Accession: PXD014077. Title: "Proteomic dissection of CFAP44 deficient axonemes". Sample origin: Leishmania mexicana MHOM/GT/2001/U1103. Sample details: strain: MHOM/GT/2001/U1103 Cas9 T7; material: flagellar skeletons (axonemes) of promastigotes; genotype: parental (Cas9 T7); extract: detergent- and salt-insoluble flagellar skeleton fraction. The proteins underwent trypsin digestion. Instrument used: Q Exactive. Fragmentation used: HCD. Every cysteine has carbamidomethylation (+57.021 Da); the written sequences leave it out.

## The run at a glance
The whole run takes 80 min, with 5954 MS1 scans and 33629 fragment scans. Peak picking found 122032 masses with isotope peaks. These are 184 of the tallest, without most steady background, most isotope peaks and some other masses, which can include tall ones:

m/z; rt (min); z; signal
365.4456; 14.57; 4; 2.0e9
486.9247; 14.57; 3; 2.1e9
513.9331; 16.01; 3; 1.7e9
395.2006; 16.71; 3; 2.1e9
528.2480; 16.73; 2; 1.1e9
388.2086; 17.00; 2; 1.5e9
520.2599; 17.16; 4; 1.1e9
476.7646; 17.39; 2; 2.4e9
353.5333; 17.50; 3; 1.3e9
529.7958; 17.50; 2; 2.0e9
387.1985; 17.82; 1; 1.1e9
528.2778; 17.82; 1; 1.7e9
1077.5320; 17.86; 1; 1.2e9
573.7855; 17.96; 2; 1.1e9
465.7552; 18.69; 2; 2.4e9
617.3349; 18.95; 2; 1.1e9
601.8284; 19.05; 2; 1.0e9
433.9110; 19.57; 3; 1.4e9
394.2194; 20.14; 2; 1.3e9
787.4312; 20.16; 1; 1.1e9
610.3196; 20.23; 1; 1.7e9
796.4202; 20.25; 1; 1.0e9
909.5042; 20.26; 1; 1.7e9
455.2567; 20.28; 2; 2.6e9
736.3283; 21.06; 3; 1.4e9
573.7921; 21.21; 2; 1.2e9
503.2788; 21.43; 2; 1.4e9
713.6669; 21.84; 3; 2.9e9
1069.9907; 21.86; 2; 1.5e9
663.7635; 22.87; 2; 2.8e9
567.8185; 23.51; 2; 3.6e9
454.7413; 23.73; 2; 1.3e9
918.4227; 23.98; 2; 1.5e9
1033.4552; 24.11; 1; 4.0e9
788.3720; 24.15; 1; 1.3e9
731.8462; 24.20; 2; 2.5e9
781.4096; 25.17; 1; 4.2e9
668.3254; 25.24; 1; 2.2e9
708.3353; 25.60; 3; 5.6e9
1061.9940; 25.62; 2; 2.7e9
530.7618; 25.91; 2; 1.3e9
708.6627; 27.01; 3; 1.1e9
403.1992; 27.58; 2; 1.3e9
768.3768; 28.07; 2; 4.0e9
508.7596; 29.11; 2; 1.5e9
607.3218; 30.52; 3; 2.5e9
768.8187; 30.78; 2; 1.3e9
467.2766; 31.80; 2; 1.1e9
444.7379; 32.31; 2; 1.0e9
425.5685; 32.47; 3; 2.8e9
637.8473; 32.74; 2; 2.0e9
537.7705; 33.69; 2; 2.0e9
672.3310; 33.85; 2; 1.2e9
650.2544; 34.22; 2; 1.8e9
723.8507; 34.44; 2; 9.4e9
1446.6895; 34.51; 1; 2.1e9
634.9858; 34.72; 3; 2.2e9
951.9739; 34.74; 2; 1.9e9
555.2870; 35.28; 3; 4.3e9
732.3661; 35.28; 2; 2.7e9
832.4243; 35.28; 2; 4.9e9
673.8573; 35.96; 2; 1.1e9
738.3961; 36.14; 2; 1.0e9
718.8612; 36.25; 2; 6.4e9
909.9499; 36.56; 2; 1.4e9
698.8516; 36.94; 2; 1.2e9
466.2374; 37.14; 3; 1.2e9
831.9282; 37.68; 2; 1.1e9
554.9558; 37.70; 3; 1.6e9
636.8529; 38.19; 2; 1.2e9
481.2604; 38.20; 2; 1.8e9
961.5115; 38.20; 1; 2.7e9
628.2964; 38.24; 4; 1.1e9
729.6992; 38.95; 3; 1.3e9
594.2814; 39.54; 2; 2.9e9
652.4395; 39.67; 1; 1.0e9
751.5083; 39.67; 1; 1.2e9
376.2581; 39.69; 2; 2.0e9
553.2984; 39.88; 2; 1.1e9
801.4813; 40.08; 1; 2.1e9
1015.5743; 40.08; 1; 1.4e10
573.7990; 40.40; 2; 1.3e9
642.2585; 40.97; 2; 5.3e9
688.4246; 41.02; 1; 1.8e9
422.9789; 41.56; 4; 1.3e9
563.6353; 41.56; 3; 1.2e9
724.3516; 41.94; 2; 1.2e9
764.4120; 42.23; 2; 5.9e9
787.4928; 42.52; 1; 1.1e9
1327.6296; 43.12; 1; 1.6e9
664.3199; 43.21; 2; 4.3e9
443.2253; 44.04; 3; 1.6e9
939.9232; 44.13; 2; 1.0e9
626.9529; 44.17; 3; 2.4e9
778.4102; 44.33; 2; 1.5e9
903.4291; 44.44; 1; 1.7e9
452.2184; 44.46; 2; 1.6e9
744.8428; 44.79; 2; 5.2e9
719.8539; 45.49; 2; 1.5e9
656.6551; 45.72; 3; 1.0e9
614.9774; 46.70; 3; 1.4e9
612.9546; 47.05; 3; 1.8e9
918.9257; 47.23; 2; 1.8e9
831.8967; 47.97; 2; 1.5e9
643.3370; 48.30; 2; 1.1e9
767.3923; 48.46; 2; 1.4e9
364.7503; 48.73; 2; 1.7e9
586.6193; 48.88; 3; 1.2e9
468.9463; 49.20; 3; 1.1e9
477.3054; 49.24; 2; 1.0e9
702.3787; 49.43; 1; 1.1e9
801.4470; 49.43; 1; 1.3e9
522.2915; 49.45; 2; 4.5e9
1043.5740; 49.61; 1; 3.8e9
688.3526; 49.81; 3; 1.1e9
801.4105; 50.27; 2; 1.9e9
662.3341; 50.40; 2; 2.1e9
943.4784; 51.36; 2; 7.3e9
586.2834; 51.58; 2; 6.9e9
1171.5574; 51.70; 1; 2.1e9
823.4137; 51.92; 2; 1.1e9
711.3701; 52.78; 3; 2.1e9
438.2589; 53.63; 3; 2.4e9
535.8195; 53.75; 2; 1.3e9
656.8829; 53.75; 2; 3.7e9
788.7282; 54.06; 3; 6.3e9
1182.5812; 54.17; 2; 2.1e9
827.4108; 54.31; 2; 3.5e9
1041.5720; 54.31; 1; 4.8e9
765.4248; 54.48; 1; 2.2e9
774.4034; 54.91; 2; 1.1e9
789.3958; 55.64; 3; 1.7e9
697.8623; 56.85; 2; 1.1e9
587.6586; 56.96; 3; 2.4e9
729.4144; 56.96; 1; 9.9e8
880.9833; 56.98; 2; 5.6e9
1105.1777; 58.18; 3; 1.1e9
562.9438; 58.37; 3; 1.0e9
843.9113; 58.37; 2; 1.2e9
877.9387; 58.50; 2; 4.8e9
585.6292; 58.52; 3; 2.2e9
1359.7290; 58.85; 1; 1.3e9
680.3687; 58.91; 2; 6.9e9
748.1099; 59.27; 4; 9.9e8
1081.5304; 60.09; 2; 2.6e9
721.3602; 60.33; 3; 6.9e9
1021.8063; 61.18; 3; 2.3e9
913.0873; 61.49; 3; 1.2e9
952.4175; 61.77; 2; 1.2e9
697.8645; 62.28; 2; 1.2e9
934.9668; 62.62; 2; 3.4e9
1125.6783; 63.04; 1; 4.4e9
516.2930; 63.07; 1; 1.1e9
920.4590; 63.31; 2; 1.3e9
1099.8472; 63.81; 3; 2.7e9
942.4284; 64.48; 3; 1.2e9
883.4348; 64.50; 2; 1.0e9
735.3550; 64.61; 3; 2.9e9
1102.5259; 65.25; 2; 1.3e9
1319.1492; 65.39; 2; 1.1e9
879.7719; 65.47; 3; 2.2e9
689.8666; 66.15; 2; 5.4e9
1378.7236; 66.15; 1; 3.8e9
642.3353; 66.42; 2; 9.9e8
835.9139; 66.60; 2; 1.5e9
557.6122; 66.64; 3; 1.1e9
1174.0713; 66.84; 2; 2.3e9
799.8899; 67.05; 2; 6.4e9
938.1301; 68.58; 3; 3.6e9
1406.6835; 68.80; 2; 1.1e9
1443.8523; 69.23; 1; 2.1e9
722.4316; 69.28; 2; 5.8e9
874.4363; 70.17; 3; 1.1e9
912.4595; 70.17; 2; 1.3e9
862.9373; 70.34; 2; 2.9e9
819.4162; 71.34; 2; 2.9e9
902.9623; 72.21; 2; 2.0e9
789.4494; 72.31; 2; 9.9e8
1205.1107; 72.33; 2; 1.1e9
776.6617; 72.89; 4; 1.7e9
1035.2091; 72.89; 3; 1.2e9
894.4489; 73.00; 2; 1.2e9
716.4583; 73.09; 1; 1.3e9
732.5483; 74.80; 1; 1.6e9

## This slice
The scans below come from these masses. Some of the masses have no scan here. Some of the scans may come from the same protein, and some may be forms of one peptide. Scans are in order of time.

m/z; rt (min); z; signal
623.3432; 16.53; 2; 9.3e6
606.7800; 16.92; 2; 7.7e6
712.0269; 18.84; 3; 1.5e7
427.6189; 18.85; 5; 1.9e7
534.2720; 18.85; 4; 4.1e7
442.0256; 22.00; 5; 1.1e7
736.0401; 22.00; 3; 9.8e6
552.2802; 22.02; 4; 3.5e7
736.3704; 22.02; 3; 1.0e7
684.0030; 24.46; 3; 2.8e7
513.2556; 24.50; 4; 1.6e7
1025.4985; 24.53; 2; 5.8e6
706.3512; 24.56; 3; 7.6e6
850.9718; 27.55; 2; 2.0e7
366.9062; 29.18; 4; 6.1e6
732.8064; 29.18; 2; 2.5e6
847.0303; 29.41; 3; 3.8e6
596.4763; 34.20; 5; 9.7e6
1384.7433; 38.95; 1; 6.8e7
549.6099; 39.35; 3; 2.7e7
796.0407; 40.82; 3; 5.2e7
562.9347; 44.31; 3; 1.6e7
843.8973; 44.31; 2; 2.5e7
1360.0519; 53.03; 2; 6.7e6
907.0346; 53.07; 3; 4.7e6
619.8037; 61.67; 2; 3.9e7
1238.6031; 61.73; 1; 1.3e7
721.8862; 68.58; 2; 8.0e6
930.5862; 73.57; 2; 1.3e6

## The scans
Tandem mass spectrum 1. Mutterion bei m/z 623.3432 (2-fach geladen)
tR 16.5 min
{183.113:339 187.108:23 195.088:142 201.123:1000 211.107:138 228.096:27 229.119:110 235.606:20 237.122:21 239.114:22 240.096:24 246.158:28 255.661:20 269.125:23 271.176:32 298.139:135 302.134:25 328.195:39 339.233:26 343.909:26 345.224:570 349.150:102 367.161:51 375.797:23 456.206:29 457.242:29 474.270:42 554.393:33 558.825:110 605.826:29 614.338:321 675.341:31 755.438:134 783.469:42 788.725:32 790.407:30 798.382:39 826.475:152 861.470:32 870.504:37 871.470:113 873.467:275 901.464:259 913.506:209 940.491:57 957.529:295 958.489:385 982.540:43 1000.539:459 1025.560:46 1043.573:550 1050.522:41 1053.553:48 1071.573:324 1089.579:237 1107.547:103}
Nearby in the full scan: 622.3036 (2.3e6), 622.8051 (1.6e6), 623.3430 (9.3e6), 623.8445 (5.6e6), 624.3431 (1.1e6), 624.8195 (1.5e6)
Call: no reliable match

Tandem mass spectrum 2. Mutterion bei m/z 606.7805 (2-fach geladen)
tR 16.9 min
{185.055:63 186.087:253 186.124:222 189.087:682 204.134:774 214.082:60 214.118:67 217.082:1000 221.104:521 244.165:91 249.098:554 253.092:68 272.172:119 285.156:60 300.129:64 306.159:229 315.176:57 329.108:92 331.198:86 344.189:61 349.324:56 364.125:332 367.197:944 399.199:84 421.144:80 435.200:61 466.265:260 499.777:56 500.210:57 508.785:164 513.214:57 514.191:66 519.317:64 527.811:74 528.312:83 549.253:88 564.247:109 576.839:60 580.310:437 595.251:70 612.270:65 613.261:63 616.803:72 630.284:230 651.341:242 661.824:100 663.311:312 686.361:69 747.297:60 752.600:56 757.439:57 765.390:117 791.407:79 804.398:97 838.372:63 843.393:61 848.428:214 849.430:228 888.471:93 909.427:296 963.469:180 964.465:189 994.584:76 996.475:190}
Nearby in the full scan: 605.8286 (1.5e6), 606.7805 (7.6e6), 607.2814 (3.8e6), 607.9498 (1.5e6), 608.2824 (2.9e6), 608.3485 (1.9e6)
Call: TDSGSNANVYGK [99%]
Peak assignments:
186.087: int(NA)
186.124: y2-H2O
189.087: a2
204.134: y2
214.118: int(NV)
217.082: b2
285.156: int(ANV)
300.129: int(NAN)
367.197: y3
399.199: int(NANV)
466.265: y4
580.310: y5
651.341: y6
747.297: b8
765.390: y7
996.475: y10

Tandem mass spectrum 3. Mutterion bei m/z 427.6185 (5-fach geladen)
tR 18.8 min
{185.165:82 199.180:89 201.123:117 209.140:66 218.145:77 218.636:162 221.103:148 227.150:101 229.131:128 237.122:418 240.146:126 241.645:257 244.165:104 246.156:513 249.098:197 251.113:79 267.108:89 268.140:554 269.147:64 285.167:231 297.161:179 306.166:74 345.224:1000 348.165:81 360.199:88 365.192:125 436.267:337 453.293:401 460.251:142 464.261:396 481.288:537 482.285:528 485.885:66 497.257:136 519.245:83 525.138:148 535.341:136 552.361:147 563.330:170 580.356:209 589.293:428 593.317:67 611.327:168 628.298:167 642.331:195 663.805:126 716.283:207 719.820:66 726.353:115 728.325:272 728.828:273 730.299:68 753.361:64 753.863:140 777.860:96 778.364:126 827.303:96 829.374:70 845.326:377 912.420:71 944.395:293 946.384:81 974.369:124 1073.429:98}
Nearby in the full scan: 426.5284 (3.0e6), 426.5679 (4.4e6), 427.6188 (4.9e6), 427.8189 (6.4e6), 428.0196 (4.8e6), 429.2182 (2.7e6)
Call: QRPVVVEEREGEDEHVAR [99%]
Peak assignments:
229.131: y2-NH3
241.645: y4++
246.156: y2
249.098: int(EH-H2O)
267.108: int(EH)
268.140: b2-NH3
285.167: b2
297.161: y5-H2O++
306.166: y5++
345.224: y3
365.192: b3-NH3
453.293: a4
460.251: b8-H2O++
464.261: b4-NH3
481.288: b4
482.285: y4
485.885: y12+++
552.361: a5
563.330: b5-NH3
580.356: b5
593.317: y5-H2O
611.327: y5
663.805: y11++
726.353: y6
728.325: y12++
728.828: y12++ M+1
753.863: b13-NH3++
777.860: y13++
778.364: y13++ M+1
912.420: y8

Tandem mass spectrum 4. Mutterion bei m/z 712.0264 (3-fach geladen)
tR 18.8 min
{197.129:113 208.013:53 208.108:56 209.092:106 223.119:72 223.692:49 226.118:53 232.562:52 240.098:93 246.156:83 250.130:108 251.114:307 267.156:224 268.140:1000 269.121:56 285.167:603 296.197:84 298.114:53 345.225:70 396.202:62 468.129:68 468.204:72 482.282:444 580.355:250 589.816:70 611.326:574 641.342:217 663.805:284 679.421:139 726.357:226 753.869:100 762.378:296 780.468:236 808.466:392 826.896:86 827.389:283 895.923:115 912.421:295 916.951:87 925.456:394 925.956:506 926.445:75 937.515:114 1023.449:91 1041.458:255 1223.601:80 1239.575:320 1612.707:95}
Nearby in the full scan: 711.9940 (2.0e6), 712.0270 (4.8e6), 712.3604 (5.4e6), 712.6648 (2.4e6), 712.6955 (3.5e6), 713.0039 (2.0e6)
Same neutral mass as scan 3, in a different charge state and at about the same time. The peaks in common include that scan's b5, y2, y3, y4, y5, y6, y8 and y11++.
Call: QRPVVVEEREGEDEHVAR [99%]
Peak assignments:
197.129: int(PV)
246.156: y2
267.156: b2-H2O
268.140: b2-NH3
285.167: b2
296.197: int(PVV)
345.225: y3
482.282: y4
580.355: b5
611.326: y5
663.805: y11++
679.421: b6
726.357: y6
753.869: b13-NH3++
762.378: b13++
780.468: a7
808.466: b7
826.896: b14++
827.389: y14++
912.421: y8
916.951: y16-NH3++
925.456: y16++
925.956: y16++ M+1
937.515: b8
1023.449: y9-H2O
1041.458: y9

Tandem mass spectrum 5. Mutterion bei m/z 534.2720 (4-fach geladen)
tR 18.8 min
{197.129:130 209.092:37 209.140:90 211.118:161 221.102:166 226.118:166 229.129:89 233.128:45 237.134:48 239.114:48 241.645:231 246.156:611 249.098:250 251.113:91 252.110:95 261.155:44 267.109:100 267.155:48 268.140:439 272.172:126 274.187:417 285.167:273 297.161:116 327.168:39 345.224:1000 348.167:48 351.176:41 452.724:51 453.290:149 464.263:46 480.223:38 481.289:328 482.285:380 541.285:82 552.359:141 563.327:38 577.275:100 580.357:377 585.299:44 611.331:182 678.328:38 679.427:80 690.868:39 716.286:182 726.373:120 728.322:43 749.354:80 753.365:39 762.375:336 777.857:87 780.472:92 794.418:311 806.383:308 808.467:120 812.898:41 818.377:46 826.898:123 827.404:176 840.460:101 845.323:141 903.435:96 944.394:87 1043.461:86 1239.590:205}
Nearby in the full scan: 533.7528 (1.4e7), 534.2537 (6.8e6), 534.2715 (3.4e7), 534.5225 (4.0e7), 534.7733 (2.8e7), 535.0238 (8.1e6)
The same neutral mass as scan 4, at another charge and at about the same time. Recurring here: scan 4's b7, b13++, b14++, y2, y3, y4, y5 and y14++.
Call: QRPVVVEEREGEDEHVAR [99%]
Peak assignments:
197.129: int(PV)
209.140: int(HV-CO)
229.129: y2-NH3
233.128: y4-NH3++
237.134: int(HV)
239.114: int(EH-CO)
241.645: y4++
246.156: y2
249.098: int(EH-H2O)
267.109: int(EH)
267.155: b2-H2O
268.140: b2-NH3
285.167: b2
297.161: y5-H2O++
345.224: y3
453.290: a4
464.263: b4-NH3
481.289: b4
482.285: y4
552.359: a5
563.327: b5-NH3
580.357: b5
611.331: y5
679.427: b6
728.322: y12++
753.365: b13-H2O++
762.375: b13++
777.857: y13++
780.472: a7
808.467: b7
818.377: b14-NH3++
826.898: b14++
827.404: y14++

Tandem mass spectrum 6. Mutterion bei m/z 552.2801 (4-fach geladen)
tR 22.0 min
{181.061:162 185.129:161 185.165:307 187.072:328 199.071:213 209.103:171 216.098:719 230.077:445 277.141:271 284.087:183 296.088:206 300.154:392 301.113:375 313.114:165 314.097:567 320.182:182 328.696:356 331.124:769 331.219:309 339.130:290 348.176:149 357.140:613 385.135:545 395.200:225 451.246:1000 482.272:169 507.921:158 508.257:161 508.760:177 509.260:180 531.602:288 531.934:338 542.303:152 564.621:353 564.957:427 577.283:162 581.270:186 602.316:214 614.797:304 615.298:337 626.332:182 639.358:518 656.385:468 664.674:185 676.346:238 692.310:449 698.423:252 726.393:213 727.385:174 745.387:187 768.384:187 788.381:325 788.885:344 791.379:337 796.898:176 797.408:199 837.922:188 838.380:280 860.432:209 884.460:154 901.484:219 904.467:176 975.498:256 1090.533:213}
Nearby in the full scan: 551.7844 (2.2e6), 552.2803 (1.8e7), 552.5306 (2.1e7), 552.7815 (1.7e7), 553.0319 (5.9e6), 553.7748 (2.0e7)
Call: TNDALVAHRPDDSASPVERR [99%]
Peak assignments:
185.129: int(AL)
187.072: int(DA)
199.071: b2-NH3
209.103: int(AH)
216.098: b2
230.077: int(ND)
300.154: int(DAL)
301.113: int(NDA)
313.114: b3-H2O
314.097: b3-NH3
320.182: y5-NH3++
328.696: y5++
331.124: b3
331.219: y2
385.135: b4-NH3
451.246: y8++
482.272: int(PVER)
507.921: y13+++
508.257: y13+++ M+1
508.760: y9++
509.260: y9++ M+1
531.602: y14+++
531.934: y14+++ M+1
542.303: y4-NH3
564.621: y15+++
564.957: y15+++ M+1
602.316: y16+++
614.797: y11++
615.298: y11++ M+1
639.358: y5-NH3
656.385: y5
726.393: y6-NH3
788.381: y14-NH3++
788.885: y14-NH3++ M+1
796.898: y14++
837.922: y15-NH3++
884.460: y8-NH3
901.484: y8

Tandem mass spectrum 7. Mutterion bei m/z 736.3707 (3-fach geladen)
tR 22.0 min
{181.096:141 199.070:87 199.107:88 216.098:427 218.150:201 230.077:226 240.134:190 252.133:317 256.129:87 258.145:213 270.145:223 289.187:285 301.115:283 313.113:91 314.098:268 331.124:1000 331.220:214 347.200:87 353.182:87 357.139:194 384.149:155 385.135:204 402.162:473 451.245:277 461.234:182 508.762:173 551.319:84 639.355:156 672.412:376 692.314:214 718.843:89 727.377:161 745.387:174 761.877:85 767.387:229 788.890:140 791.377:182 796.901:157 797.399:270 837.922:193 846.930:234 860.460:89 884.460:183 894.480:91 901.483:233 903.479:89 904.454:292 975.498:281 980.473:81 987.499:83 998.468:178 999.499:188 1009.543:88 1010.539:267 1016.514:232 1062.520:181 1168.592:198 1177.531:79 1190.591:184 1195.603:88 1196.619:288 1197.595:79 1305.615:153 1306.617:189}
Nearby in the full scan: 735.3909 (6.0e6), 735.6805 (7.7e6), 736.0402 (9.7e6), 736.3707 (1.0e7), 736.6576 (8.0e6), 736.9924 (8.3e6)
Call: TNDALVAHRPDDSASPVERR picked at isotope +1 [90%]
Peak assignments:
199.070: b2-NH3
216.098: b2
230.077: int(ND)
256.129: int(ASP)
301.115: int(NDA)
313.113: b3-H2O
314.098: b3-NH3
331.124: b3
331.220: y2
384.149: b4-H2O
385.135: b4-NH3
402.162: b4
451.245: y8++
508.762: y9++
639.355: y5-NH3
796.901: y14++
797.399: y14++ M+1
837.922: y15-NH3++
884.460: y8-NH3
901.483: y8
987.499: y18-NH3++
999.499: y9-NH3
1016.514: y9
1190.591: b11
1305.615: b12
1306.617: b12 M+1

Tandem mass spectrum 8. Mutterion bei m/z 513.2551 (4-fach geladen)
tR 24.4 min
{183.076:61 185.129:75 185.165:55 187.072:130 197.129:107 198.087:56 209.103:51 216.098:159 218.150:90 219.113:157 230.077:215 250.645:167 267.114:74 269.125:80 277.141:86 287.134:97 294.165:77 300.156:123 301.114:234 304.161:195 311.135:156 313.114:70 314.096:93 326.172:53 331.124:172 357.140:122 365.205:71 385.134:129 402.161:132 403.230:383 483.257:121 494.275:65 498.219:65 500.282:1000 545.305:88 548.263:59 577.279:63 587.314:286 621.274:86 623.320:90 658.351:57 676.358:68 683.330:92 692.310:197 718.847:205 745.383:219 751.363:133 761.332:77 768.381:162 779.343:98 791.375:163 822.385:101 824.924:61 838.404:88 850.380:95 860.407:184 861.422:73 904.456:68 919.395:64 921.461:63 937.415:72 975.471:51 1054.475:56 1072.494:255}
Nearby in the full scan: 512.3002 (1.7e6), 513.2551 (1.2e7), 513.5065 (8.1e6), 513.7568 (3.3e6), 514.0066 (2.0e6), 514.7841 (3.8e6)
Relative to scan 6, this peptide measures about 156.10 Da lighter. Recurring here: that scan's b2 and b3. Shifted by that mass, divided by the ion's charge: that scan's y5 to 500.282 (y4 here), y5++ to 250.645 (y4++ here), y8 to 745.383 (y7 here), y14++ to 718.847 (y13++ here).
Call: TNDALVAHRPDDSASPVER [99%]
Peak assignments:
185.129: int(AL)
187.072: int(DA)
197.129: int(PV)
198.087: b2-H2O
209.103: int(AH)
216.098: b2
230.077: int(ND)
250.645: y4++
287.134: y2-NH3
294.165: int(HR)
300.156: int(DAL)
301.114: int(NDA)
304.161: y2
313.114: b3-H2O
314.096: b3-NH3
326.172: int(PVE)
331.124: b3
365.205: int(AHR)
385.134: b4-NH3
402.161: b4
403.230: y3
483.257: y4-NH3
498.219: b5-NH3
500.282: y4
587.314: y5
658.351: y6
683.330: y12++
718.847: y13++
745.383: y7
768.381: y14++
824.924: y15++
860.407: y8
1054.475: y10-H2O
1072.494: y10

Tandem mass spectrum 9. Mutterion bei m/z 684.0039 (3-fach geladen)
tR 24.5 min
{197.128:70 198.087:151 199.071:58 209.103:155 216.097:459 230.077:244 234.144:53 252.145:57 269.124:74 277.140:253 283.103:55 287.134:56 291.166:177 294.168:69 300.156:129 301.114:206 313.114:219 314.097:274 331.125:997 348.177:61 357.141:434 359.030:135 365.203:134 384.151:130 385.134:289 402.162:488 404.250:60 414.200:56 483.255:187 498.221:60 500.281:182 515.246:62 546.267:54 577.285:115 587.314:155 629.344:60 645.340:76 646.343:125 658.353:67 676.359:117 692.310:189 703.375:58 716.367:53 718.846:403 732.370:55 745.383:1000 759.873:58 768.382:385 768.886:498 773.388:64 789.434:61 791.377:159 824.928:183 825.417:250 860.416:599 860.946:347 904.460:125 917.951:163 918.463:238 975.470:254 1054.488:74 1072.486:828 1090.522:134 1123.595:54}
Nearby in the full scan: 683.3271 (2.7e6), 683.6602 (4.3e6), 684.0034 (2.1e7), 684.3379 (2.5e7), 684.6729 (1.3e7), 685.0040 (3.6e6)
Same neutral mass as scan 8, in a different charge state and at about the same time. The peaks in common include scan 8's y5, y6, y7, y8, y10, y13++, y14++ and y15++.
Call: TNDALVAHRPDDSASPVER [99%]
Peak assignments:
197.128: int(PV)
198.087: b2-H2O
199.071: b2-NH3
209.103: int(AH)
216.097: b2
230.077: int(ND)
287.134: y2-NH3
294.168: int(HR)
300.156: int(DAL)
301.114: int(NDA)
313.114: b3-H2O
314.097: b3-NH3
331.125: b3
365.203: int(AHR)
384.151: b4-H2O
385.134: b4-NH3
402.162: b4
414.200: int(NDAL)
483.255: y4-NH3
498.221: b5-NH3
500.281: y4
515.246: b5
587.314: y5
658.353: y6
718.846: y13++
745.383: y7
759.873: y14-NH3++
768.382: y14++
768.886: y14++ M+1
824.928: y15++
860.416: y8
917.951: y17++
1054.488: y10-H2O
1072.486: y10

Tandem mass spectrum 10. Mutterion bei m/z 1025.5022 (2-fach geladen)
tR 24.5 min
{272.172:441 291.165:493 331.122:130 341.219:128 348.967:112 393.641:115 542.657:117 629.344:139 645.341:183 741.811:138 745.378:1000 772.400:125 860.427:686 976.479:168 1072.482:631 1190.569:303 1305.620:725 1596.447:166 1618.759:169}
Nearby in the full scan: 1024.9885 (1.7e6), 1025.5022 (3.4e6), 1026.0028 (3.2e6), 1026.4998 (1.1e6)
The same neutral mass as scan 9, in a different charge state and at about the same time. The peaks in common include scan 9's b3, y7, y8 and y10.
Call: TNDALVAHRPDDSASPVER [60%] or another sequence or form [40%]
Peak assignments:
331.122: b3
745.378: y7
860.427: y8
1072.482: y10
1190.569: b11
1305.620: b12

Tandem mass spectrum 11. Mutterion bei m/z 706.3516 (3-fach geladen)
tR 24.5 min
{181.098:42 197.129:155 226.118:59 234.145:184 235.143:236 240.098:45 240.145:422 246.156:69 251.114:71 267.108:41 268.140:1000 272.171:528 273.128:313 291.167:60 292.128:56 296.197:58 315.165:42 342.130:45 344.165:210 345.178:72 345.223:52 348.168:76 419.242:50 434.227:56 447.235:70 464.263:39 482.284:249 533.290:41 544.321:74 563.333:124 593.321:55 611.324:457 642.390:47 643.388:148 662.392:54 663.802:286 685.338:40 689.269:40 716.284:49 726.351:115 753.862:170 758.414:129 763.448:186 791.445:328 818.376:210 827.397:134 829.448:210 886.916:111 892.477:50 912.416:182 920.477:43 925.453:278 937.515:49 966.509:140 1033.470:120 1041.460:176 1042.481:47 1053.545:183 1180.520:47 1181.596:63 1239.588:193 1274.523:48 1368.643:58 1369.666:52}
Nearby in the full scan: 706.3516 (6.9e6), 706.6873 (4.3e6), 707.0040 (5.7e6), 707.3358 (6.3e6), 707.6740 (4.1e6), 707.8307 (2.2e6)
Compared with scan 3, the neutral mass is about 17.02 Da lighter. Shared peaks include that scan's y2, y3, y4, y5, y6, y8 and y11++. Moved by the same mass: that scan's b2 to 268.140, b4 to 464.263, b5 to 563.333.
Call: [-17.0265]-QRPVVVEEREGEDEHVAR [99%]
Peak assignments:
197.129: int(PV)
240.145: a2
246.156: y2
251.114: b2-NH3
267.108: int(EH)
268.140: b2
296.197: int(PVV)
345.223: y3
348.168: b3-NH3
447.235: b4-NH3
464.263: b4
482.284: y4
563.333: b5
593.321: y5-H2O
611.324: y5
662.392: b6
663.802: y11++
726.351: y6
753.862: b13++
763.448: a7
791.445: b7
818.376: b14++
827.397: y14++
886.916: b15++
912.416: y8
920.477: b8
925.453: y16++
1041.460: y9
1180.520: y10-NH3

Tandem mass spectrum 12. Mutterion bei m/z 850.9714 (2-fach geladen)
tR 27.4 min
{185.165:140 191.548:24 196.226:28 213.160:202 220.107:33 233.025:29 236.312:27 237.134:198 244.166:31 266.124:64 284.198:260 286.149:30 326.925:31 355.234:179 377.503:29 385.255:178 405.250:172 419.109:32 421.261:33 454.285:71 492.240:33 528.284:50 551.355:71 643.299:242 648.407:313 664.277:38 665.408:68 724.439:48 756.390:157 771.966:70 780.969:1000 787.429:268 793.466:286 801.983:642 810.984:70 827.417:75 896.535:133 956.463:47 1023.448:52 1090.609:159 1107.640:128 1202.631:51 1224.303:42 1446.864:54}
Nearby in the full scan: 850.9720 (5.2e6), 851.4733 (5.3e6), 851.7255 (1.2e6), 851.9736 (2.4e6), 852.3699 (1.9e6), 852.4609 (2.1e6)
Call: not identified

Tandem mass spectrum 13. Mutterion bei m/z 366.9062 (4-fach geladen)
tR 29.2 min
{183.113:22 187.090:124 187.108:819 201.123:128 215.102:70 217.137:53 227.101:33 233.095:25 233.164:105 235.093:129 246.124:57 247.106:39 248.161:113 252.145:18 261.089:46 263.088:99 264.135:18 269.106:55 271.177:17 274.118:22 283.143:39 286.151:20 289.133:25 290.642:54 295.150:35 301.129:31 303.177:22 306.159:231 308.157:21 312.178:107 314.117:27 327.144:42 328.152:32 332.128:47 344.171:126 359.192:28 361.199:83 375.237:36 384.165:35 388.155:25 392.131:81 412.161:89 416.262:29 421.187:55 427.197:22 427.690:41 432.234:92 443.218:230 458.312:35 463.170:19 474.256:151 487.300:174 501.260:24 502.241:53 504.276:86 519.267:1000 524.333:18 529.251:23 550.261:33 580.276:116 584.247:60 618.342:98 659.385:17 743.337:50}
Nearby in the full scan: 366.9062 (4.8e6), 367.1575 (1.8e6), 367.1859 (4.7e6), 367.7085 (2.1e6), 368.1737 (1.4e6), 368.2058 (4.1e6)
Call: MMEAMQYHMHR [99%]
Peak assignments:
235.093: a2
263.088: b2
290.642: y4++
295.150: y2-NH3
312.178: y2
392.131: b3
427.690: y6-NH3++
443.218: y3
463.170: b4
580.276: y4
743.337: y5

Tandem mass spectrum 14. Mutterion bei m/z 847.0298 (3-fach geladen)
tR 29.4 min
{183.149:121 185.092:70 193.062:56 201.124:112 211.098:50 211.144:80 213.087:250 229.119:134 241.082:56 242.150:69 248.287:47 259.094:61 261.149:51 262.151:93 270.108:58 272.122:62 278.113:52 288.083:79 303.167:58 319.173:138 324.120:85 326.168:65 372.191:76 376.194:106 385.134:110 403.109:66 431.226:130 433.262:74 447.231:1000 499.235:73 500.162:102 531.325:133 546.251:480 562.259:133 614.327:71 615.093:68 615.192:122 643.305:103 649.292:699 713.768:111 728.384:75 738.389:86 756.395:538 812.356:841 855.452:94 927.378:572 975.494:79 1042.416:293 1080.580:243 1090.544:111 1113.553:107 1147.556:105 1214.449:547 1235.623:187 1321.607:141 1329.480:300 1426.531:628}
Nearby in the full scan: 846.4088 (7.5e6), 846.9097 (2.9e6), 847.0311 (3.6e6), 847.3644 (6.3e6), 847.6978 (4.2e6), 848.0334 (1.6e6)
Call: SSKQDPIVEEPDGDDDYSDANSR [99%]
Peak assignments:
183.149: int(PI-CO)
185.092: int(DP-CO)
201.124: int(VE-CO)
211.144: int(PI)
213.087: int(DP)
229.119: int(VE)
241.082: int(EE-H2O)
259.094: int(EE)
262.151: y2
270.108: int(PDG)
288.083: int(DGD)
303.167: b3
372.191: int(KQD)
376.194: y3
385.134: int(PDGD)
403.109: int(DGDD)
431.226: b4
447.231: y4
500.162: int(PDGDD)
546.251: b5
562.259: y5
615.192: int(PDGDDD)
643.305: b6
649.292: y6
713.768: y13++
738.389: b7-H2O
756.395: b7
812.356: y7
855.452: b8
927.378: y8
1042.416: y9
1113.553: b10
1214.449: y11
1329.480: y12
1426.531: y13

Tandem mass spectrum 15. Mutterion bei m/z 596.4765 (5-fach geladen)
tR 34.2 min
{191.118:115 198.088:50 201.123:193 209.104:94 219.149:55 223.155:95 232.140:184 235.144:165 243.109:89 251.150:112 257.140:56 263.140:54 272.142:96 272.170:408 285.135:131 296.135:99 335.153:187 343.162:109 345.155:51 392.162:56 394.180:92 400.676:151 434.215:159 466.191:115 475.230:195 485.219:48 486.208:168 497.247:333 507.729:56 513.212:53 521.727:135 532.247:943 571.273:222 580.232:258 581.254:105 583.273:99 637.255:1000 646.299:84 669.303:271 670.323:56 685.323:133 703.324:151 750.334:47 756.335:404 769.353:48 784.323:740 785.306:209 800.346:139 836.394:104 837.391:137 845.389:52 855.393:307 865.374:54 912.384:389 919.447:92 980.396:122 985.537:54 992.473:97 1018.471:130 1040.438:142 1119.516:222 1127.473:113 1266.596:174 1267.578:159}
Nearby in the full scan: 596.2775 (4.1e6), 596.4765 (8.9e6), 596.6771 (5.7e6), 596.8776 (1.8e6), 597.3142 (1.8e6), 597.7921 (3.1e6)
Call: YNRHNN[+0.9840]GNAFVQSAHFTYVSHGGGEGR picked at isotope +1 [90%]
Peak assignments:
209.104: int(AH)
232.140: y2
235.144: int(YV-CO)
243.109: int(GNA)
257.140: int(HF-CO)
263.140: int(YV)
285.135: int(HF)
296.135: int(SAH)
335.153: y7++
343.162: b5++
392.162: b6-NH3++
400.676: b6++
434.215: b3
475.230: y5
486.208: b8++
513.212: b9-NH3++
521.727: b9++
532.247: y6
571.273: b4
669.303: y7
685.323: b5
756.335: y8
800.346: b6
837.391: y9-H2O
845.389: y16++
1018.471: y10
1119.516: y11
1266.596: y12

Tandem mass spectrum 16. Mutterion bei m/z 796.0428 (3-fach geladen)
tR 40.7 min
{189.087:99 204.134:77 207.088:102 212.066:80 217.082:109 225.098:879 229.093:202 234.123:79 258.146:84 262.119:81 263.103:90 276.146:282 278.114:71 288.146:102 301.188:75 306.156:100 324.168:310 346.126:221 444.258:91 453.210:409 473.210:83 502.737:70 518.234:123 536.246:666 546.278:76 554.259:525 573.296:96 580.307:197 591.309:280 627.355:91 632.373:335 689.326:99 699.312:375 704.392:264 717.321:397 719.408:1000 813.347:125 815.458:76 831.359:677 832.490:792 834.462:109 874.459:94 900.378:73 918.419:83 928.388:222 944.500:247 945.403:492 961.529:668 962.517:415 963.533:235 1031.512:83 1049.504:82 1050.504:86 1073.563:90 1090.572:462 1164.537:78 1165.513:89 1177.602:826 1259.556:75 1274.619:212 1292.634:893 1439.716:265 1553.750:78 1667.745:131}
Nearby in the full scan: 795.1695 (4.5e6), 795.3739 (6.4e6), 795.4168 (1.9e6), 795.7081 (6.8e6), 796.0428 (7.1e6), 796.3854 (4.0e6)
Call: unidentified

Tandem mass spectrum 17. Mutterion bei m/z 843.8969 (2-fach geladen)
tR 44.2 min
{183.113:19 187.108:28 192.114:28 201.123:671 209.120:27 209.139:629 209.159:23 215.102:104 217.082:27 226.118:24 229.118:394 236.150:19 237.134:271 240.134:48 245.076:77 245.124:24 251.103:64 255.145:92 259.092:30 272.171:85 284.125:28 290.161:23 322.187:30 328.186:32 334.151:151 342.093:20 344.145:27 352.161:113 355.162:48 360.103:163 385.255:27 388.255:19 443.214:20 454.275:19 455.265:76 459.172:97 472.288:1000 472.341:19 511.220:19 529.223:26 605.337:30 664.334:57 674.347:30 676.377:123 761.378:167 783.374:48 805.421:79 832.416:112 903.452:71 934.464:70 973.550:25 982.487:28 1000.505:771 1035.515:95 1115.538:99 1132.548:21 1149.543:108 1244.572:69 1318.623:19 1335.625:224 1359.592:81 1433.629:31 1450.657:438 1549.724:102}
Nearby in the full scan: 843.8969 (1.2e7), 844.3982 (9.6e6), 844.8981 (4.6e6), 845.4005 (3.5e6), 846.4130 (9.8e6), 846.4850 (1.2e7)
Call: HVDWNTEEAGYLPR [99%]
Peak assignments:
209.139: a2
237.134: b2
255.145: y2-NH3
272.171: y2
334.151: b3-H2O
352.161: b3
385.255: y3
605.337: y5
676.377: y6
805.421: y7
934.464: y8
1035.515: y9
1149.543: y10
1335.625: y11
1433.629: y12-NH3
1450.657: y12
1549.724: y13

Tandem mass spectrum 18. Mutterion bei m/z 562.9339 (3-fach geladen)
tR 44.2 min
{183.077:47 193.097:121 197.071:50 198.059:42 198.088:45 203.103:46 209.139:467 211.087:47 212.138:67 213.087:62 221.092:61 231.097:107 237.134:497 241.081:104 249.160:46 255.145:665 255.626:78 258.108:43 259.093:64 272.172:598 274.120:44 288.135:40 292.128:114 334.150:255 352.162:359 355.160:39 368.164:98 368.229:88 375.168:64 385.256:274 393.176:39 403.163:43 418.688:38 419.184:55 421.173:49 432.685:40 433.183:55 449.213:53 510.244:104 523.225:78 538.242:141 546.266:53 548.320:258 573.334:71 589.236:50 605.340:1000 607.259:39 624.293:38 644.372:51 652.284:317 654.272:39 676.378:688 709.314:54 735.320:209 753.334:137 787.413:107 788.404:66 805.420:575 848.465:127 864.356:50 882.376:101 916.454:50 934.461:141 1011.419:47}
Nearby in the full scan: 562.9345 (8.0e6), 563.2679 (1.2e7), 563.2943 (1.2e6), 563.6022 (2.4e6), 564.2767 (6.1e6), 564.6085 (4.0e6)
The same neutral mass as scan 17, at another charge and at about the same time. Recurring here: that scan's b2, b3, y2, y3, y5, y6, y7 and y8.
Call: HVDWNTEEAGYLPR [99%]
Peak assignments:
193.097: int(GY-CO)
203.103: int(TE-CO)
209.139: a2
213.087: int(TE-H2O)
221.092: int(GY)
231.097: int(TE)
237.134: b2
241.081: int(EE-H2O)
255.145: y2-NH3
258.108: int(EAG)
259.093: int(EE)
272.172: y2
292.128: int(AGY)
334.150: b3-H2O
352.162: b3
368.164: b6-H2O++
368.229: y3-NH3
385.256: y3
421.173: int(EAGY)
432.685: b7-H2O++
510.244: a4
538.242: b4
548.320: y4
605.340: y5
624.293: a5
652.284: b5
676.378: y6
735.320: b6-H2O
753.334: b6
787.413: y7-H2O
805.420: y7
864.356: b7-H2O
882.376: b7
916.454: y8-H2O
934.461: y8
1011.419: b8

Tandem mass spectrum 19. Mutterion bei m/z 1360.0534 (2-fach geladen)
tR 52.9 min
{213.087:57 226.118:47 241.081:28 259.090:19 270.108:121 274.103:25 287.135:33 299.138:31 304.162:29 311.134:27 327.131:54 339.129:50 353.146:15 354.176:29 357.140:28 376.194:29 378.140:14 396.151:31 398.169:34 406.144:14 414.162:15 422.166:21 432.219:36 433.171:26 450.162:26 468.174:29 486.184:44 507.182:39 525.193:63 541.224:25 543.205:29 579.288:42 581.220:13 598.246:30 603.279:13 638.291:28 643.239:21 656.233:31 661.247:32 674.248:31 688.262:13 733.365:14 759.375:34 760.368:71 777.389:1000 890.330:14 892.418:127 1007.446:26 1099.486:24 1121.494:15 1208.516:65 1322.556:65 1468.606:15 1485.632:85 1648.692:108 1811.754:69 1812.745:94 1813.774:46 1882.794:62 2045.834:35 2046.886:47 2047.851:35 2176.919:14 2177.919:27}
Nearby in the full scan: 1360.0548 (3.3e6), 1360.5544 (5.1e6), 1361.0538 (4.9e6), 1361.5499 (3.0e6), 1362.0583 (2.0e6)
Call: GPDGSEMYAYYYNSNDDPTFQER [99%]
Peak assignments:
213.087: int(PD)
270.108: b3
274.103: int(GSE)
287.135: y2-NH3
299.138: a4
304.162: y2
327.131: b4
357.140: int(PDGS)
396.151: b5-H2O
398.169: int(YAY)
414.162: b5
432.219: y3
486.184: int(PDGSE)
525.193: b6-H2O
543.205: b6
579.288: y4
603.279: int(PTFQE)
656.233: b7-H2O
674.248: b7
759.375: y6-H2O
760.368: y6-NH3
777.389: y6
890.330: b9-H2O
892.418: y7
1007.446: y8
1121.494: y9
1208.516: y10
1322.556: y11
1468.606: y12-NH3
1485.632: y12
1648.692: y13
1811.754: y14
1812.745: y14 M+1
1882.794: y15
2045.834: y16
2176.919: y17
2177.919: y17 M+1

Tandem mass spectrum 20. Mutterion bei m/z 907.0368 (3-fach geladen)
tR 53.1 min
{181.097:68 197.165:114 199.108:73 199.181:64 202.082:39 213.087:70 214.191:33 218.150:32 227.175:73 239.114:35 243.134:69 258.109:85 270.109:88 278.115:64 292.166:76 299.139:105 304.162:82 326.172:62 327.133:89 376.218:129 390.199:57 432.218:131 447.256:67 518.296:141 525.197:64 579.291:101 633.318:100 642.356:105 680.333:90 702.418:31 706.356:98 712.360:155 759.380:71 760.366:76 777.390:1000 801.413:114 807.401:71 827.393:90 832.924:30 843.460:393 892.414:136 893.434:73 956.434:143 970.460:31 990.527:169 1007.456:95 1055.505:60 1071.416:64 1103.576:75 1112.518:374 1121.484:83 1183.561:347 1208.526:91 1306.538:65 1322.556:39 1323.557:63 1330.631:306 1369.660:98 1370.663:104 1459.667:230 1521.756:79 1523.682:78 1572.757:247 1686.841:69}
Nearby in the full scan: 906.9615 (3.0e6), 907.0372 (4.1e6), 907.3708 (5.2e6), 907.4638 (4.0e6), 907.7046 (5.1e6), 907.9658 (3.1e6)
The same neutral mass as scan 19, at another charge and at about the same time. Shared peaks include scan 19's y3, y4, y6, y7, y8, y9, y10 and y11.
Call: GPDGSEMYAYYYNSNDDPTFQER [99%]
Peak assignments:
270.109: b3
304.162: y2
327.133: b4
432.218: y3
525.197: b6-H2O
579.291: y4
680.333: y5
759.380: y6-H2O
760.366: y6-NH3
777.390: y6
892.414: y7
1007.456: y8
1071.416: b10
1121.484: y9
1208.526: y10
1322.556: y11
1323.557: y11 M+1

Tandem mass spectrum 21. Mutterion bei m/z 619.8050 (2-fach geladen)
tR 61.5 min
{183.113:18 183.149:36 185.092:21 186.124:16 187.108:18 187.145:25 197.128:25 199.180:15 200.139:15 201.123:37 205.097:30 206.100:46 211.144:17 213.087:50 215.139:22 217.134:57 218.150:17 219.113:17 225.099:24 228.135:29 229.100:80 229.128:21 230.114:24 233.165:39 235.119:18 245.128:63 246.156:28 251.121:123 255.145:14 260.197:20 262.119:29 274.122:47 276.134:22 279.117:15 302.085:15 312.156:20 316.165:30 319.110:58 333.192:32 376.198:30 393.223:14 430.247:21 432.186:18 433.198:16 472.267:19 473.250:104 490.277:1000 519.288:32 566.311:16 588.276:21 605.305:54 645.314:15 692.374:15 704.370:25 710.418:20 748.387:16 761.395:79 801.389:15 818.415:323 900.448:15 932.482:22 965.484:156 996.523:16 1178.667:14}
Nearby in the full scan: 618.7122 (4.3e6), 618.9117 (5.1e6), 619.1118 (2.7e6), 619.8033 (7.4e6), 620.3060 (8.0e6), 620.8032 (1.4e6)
Call: AAMFGGVDPFAR [99%]
Peak assignments:
185.092: int(DP-CO)
205.097: int(FG)
213.087: int(DP)
217.134: int(PF-CO)
219.113: int(FA)
229.128: y2-NH3
245.128: int(PF)
246.156: y2
251.121: int(MF-CO)
262.119: int(FGG)
274.122: b3
279.117: int(MF)
312.156: int(VDP)
316.165: int(PFA)
376.198: y3-NH3
393.223: y3
472.267: y4-H2O
473.250: y4-NH3
490.277: y4
588.276: y5-NH3
605.305: y5
704.370: y6
761.395: y7
801.389: y8-NH3
818.415: y8
965.484: y9

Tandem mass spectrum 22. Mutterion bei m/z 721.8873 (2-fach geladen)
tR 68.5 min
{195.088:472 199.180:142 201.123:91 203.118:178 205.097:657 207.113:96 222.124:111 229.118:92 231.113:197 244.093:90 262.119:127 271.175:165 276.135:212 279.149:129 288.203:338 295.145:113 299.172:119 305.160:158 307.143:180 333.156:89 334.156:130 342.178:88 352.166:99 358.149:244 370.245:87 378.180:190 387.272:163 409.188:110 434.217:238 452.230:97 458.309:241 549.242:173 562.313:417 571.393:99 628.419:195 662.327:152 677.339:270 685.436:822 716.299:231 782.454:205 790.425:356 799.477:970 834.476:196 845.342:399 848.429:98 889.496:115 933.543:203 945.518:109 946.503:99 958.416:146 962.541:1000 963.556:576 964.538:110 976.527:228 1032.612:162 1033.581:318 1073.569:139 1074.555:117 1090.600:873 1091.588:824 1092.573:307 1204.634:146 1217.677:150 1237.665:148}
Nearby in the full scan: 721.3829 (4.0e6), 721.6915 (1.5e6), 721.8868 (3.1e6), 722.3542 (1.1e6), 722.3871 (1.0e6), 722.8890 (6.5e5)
Call: GFFGAYNGGLAVLR picked at isotope +1 [99%]
Peak assignments:
205.097: b2
271.175: y2-NH3
276.135: int(FGA)
288.203: y2
295.145: int(FF)
299.172: int(GGLA)
334.156: b3-H2O
342.178: int(NGGL)
352.166: b3
370.245: y3-NH3
387.272: y3
409.188: b4
458.309: y4
571.393: y5
628.419: y6
685.436: y7
782.454: y8-NH3
799.477: y8
945.518: y9-NH3
962.541: y9
1033.581: y10
1073.569: y11-NH3
1090.600: y11
1237.665: y12

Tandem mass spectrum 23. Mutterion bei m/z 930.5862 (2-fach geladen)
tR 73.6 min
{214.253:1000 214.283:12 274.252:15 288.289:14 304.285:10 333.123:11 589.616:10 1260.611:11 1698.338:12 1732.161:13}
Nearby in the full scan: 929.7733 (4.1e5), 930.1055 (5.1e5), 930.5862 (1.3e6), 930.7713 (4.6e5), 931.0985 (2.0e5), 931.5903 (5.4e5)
Call: unidentified

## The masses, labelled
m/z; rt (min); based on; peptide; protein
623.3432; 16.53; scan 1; unassigned; -
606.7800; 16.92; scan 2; TDSGSNANVYGK; Uncharacterized protein (E9AMG0)
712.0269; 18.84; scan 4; QRPVVVEEREGEDEHVAR; Uncharacterized protein (E9AMG0)
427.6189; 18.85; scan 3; QRPVVVEEREGEDEHVAR; Uncharacterized protein (E9AMG0)
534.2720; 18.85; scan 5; QRPVVVEEREGEDEHVAR; Uncharacterized protein (E9AMG0)
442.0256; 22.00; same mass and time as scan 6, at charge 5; TNDALVAHRPDDSASPVERR; Uncharacterized protein (E9AMG0)
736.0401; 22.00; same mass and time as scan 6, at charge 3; TNDALVAHRPDDSASPVERR; Uncharacterized protein (E9AMG0)
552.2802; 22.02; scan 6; TNDALVAHRPDDSASPVERR; Uncharacterized protein (E9AMG0)
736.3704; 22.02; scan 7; TNDALVAHRPDDSASPVERR picked at isotope +1; Uncharacterized protein (E9AMG0)
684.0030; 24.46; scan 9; TNDALVAHRPDDSASPVER; Uncharacterized protein (E9AMG0)
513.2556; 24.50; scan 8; TNDALVAHRPDDSASPVER; Uncharacterized protein (E9AMG0)
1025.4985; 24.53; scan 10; TNDALVAHRPDDSASPVER (uncertain); Uncharacterized protein (E9AMG0), if the peptide is right
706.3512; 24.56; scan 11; [-17.0265]-QRPVVVEEREGEDEHVAR; Uncharacterized protein (E9AMG0)
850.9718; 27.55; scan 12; unassigned; -
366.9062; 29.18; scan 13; MMEAMQYHMHR; Uncharacterized protein (E9AMG0)
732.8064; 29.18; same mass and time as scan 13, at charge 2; MMEAMQYHMHR; Uncharacterized protein (E9AMG0)
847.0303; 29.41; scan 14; SSKQDPIVEEPDGDDDYSDANSR; Uncharacterized protein (E9AMG0)
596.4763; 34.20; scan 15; YNRHNN[+0.9840]GNAFVQSAHFTYVSHGGGEGR picked at isotope +1; Uncharacterized protein (E9AMG0)
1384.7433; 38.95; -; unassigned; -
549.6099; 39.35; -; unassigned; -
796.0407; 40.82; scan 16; unassigned; -
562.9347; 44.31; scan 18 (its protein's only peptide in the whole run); HVDWNTEEAGYLPR; Uncharacterized protein (E9AY89) (rests on one peptide)
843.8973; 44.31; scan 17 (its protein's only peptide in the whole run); HVDWNTEEAGYLPR; Uncharacterized protein (E9AY89) (rests on one peptide)
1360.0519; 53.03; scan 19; GPDGSEMYAYYYNSNDDPTFQER; Uncharacterized protein (E9AMG0)
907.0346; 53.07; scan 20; GPDGSEMYAYYYNSNDDPTFQER; Uncharacterized protein (E9AMG0)
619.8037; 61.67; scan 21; AAMFGGVDPFAR; Uncharacterized protein (E9AMG0)
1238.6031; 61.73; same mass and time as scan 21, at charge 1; AAMFGGVDPFAR; Uncharacterized protein (E9AMG0)
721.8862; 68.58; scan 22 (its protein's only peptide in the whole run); GFFGAYNGGLAVLR picked at isotope +1; Uncharacterized protein (E9AY89) (rests on one peptide)
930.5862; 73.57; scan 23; unassigned; -

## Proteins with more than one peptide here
- Scans 2, 3, 4, 5, 6, 7, 8, 9, 11, 13, 14, 15, 19, 20 and 21: 9 peptides of Uncharacterized protein (LMXM_08_0860, E9AMG0). These scans cover residues 11-30, 46-95, 104-133, 142-164, 264-274 and 277-288 of its 290 residues. Scan 10 may belong here too.
- Scans 17, 18 and 22: 2 peptides of Uncharacterized protein (LMXM_26_1100, E9AY89). These scans cover residues 39-52 and 102-115 of its 126 residues.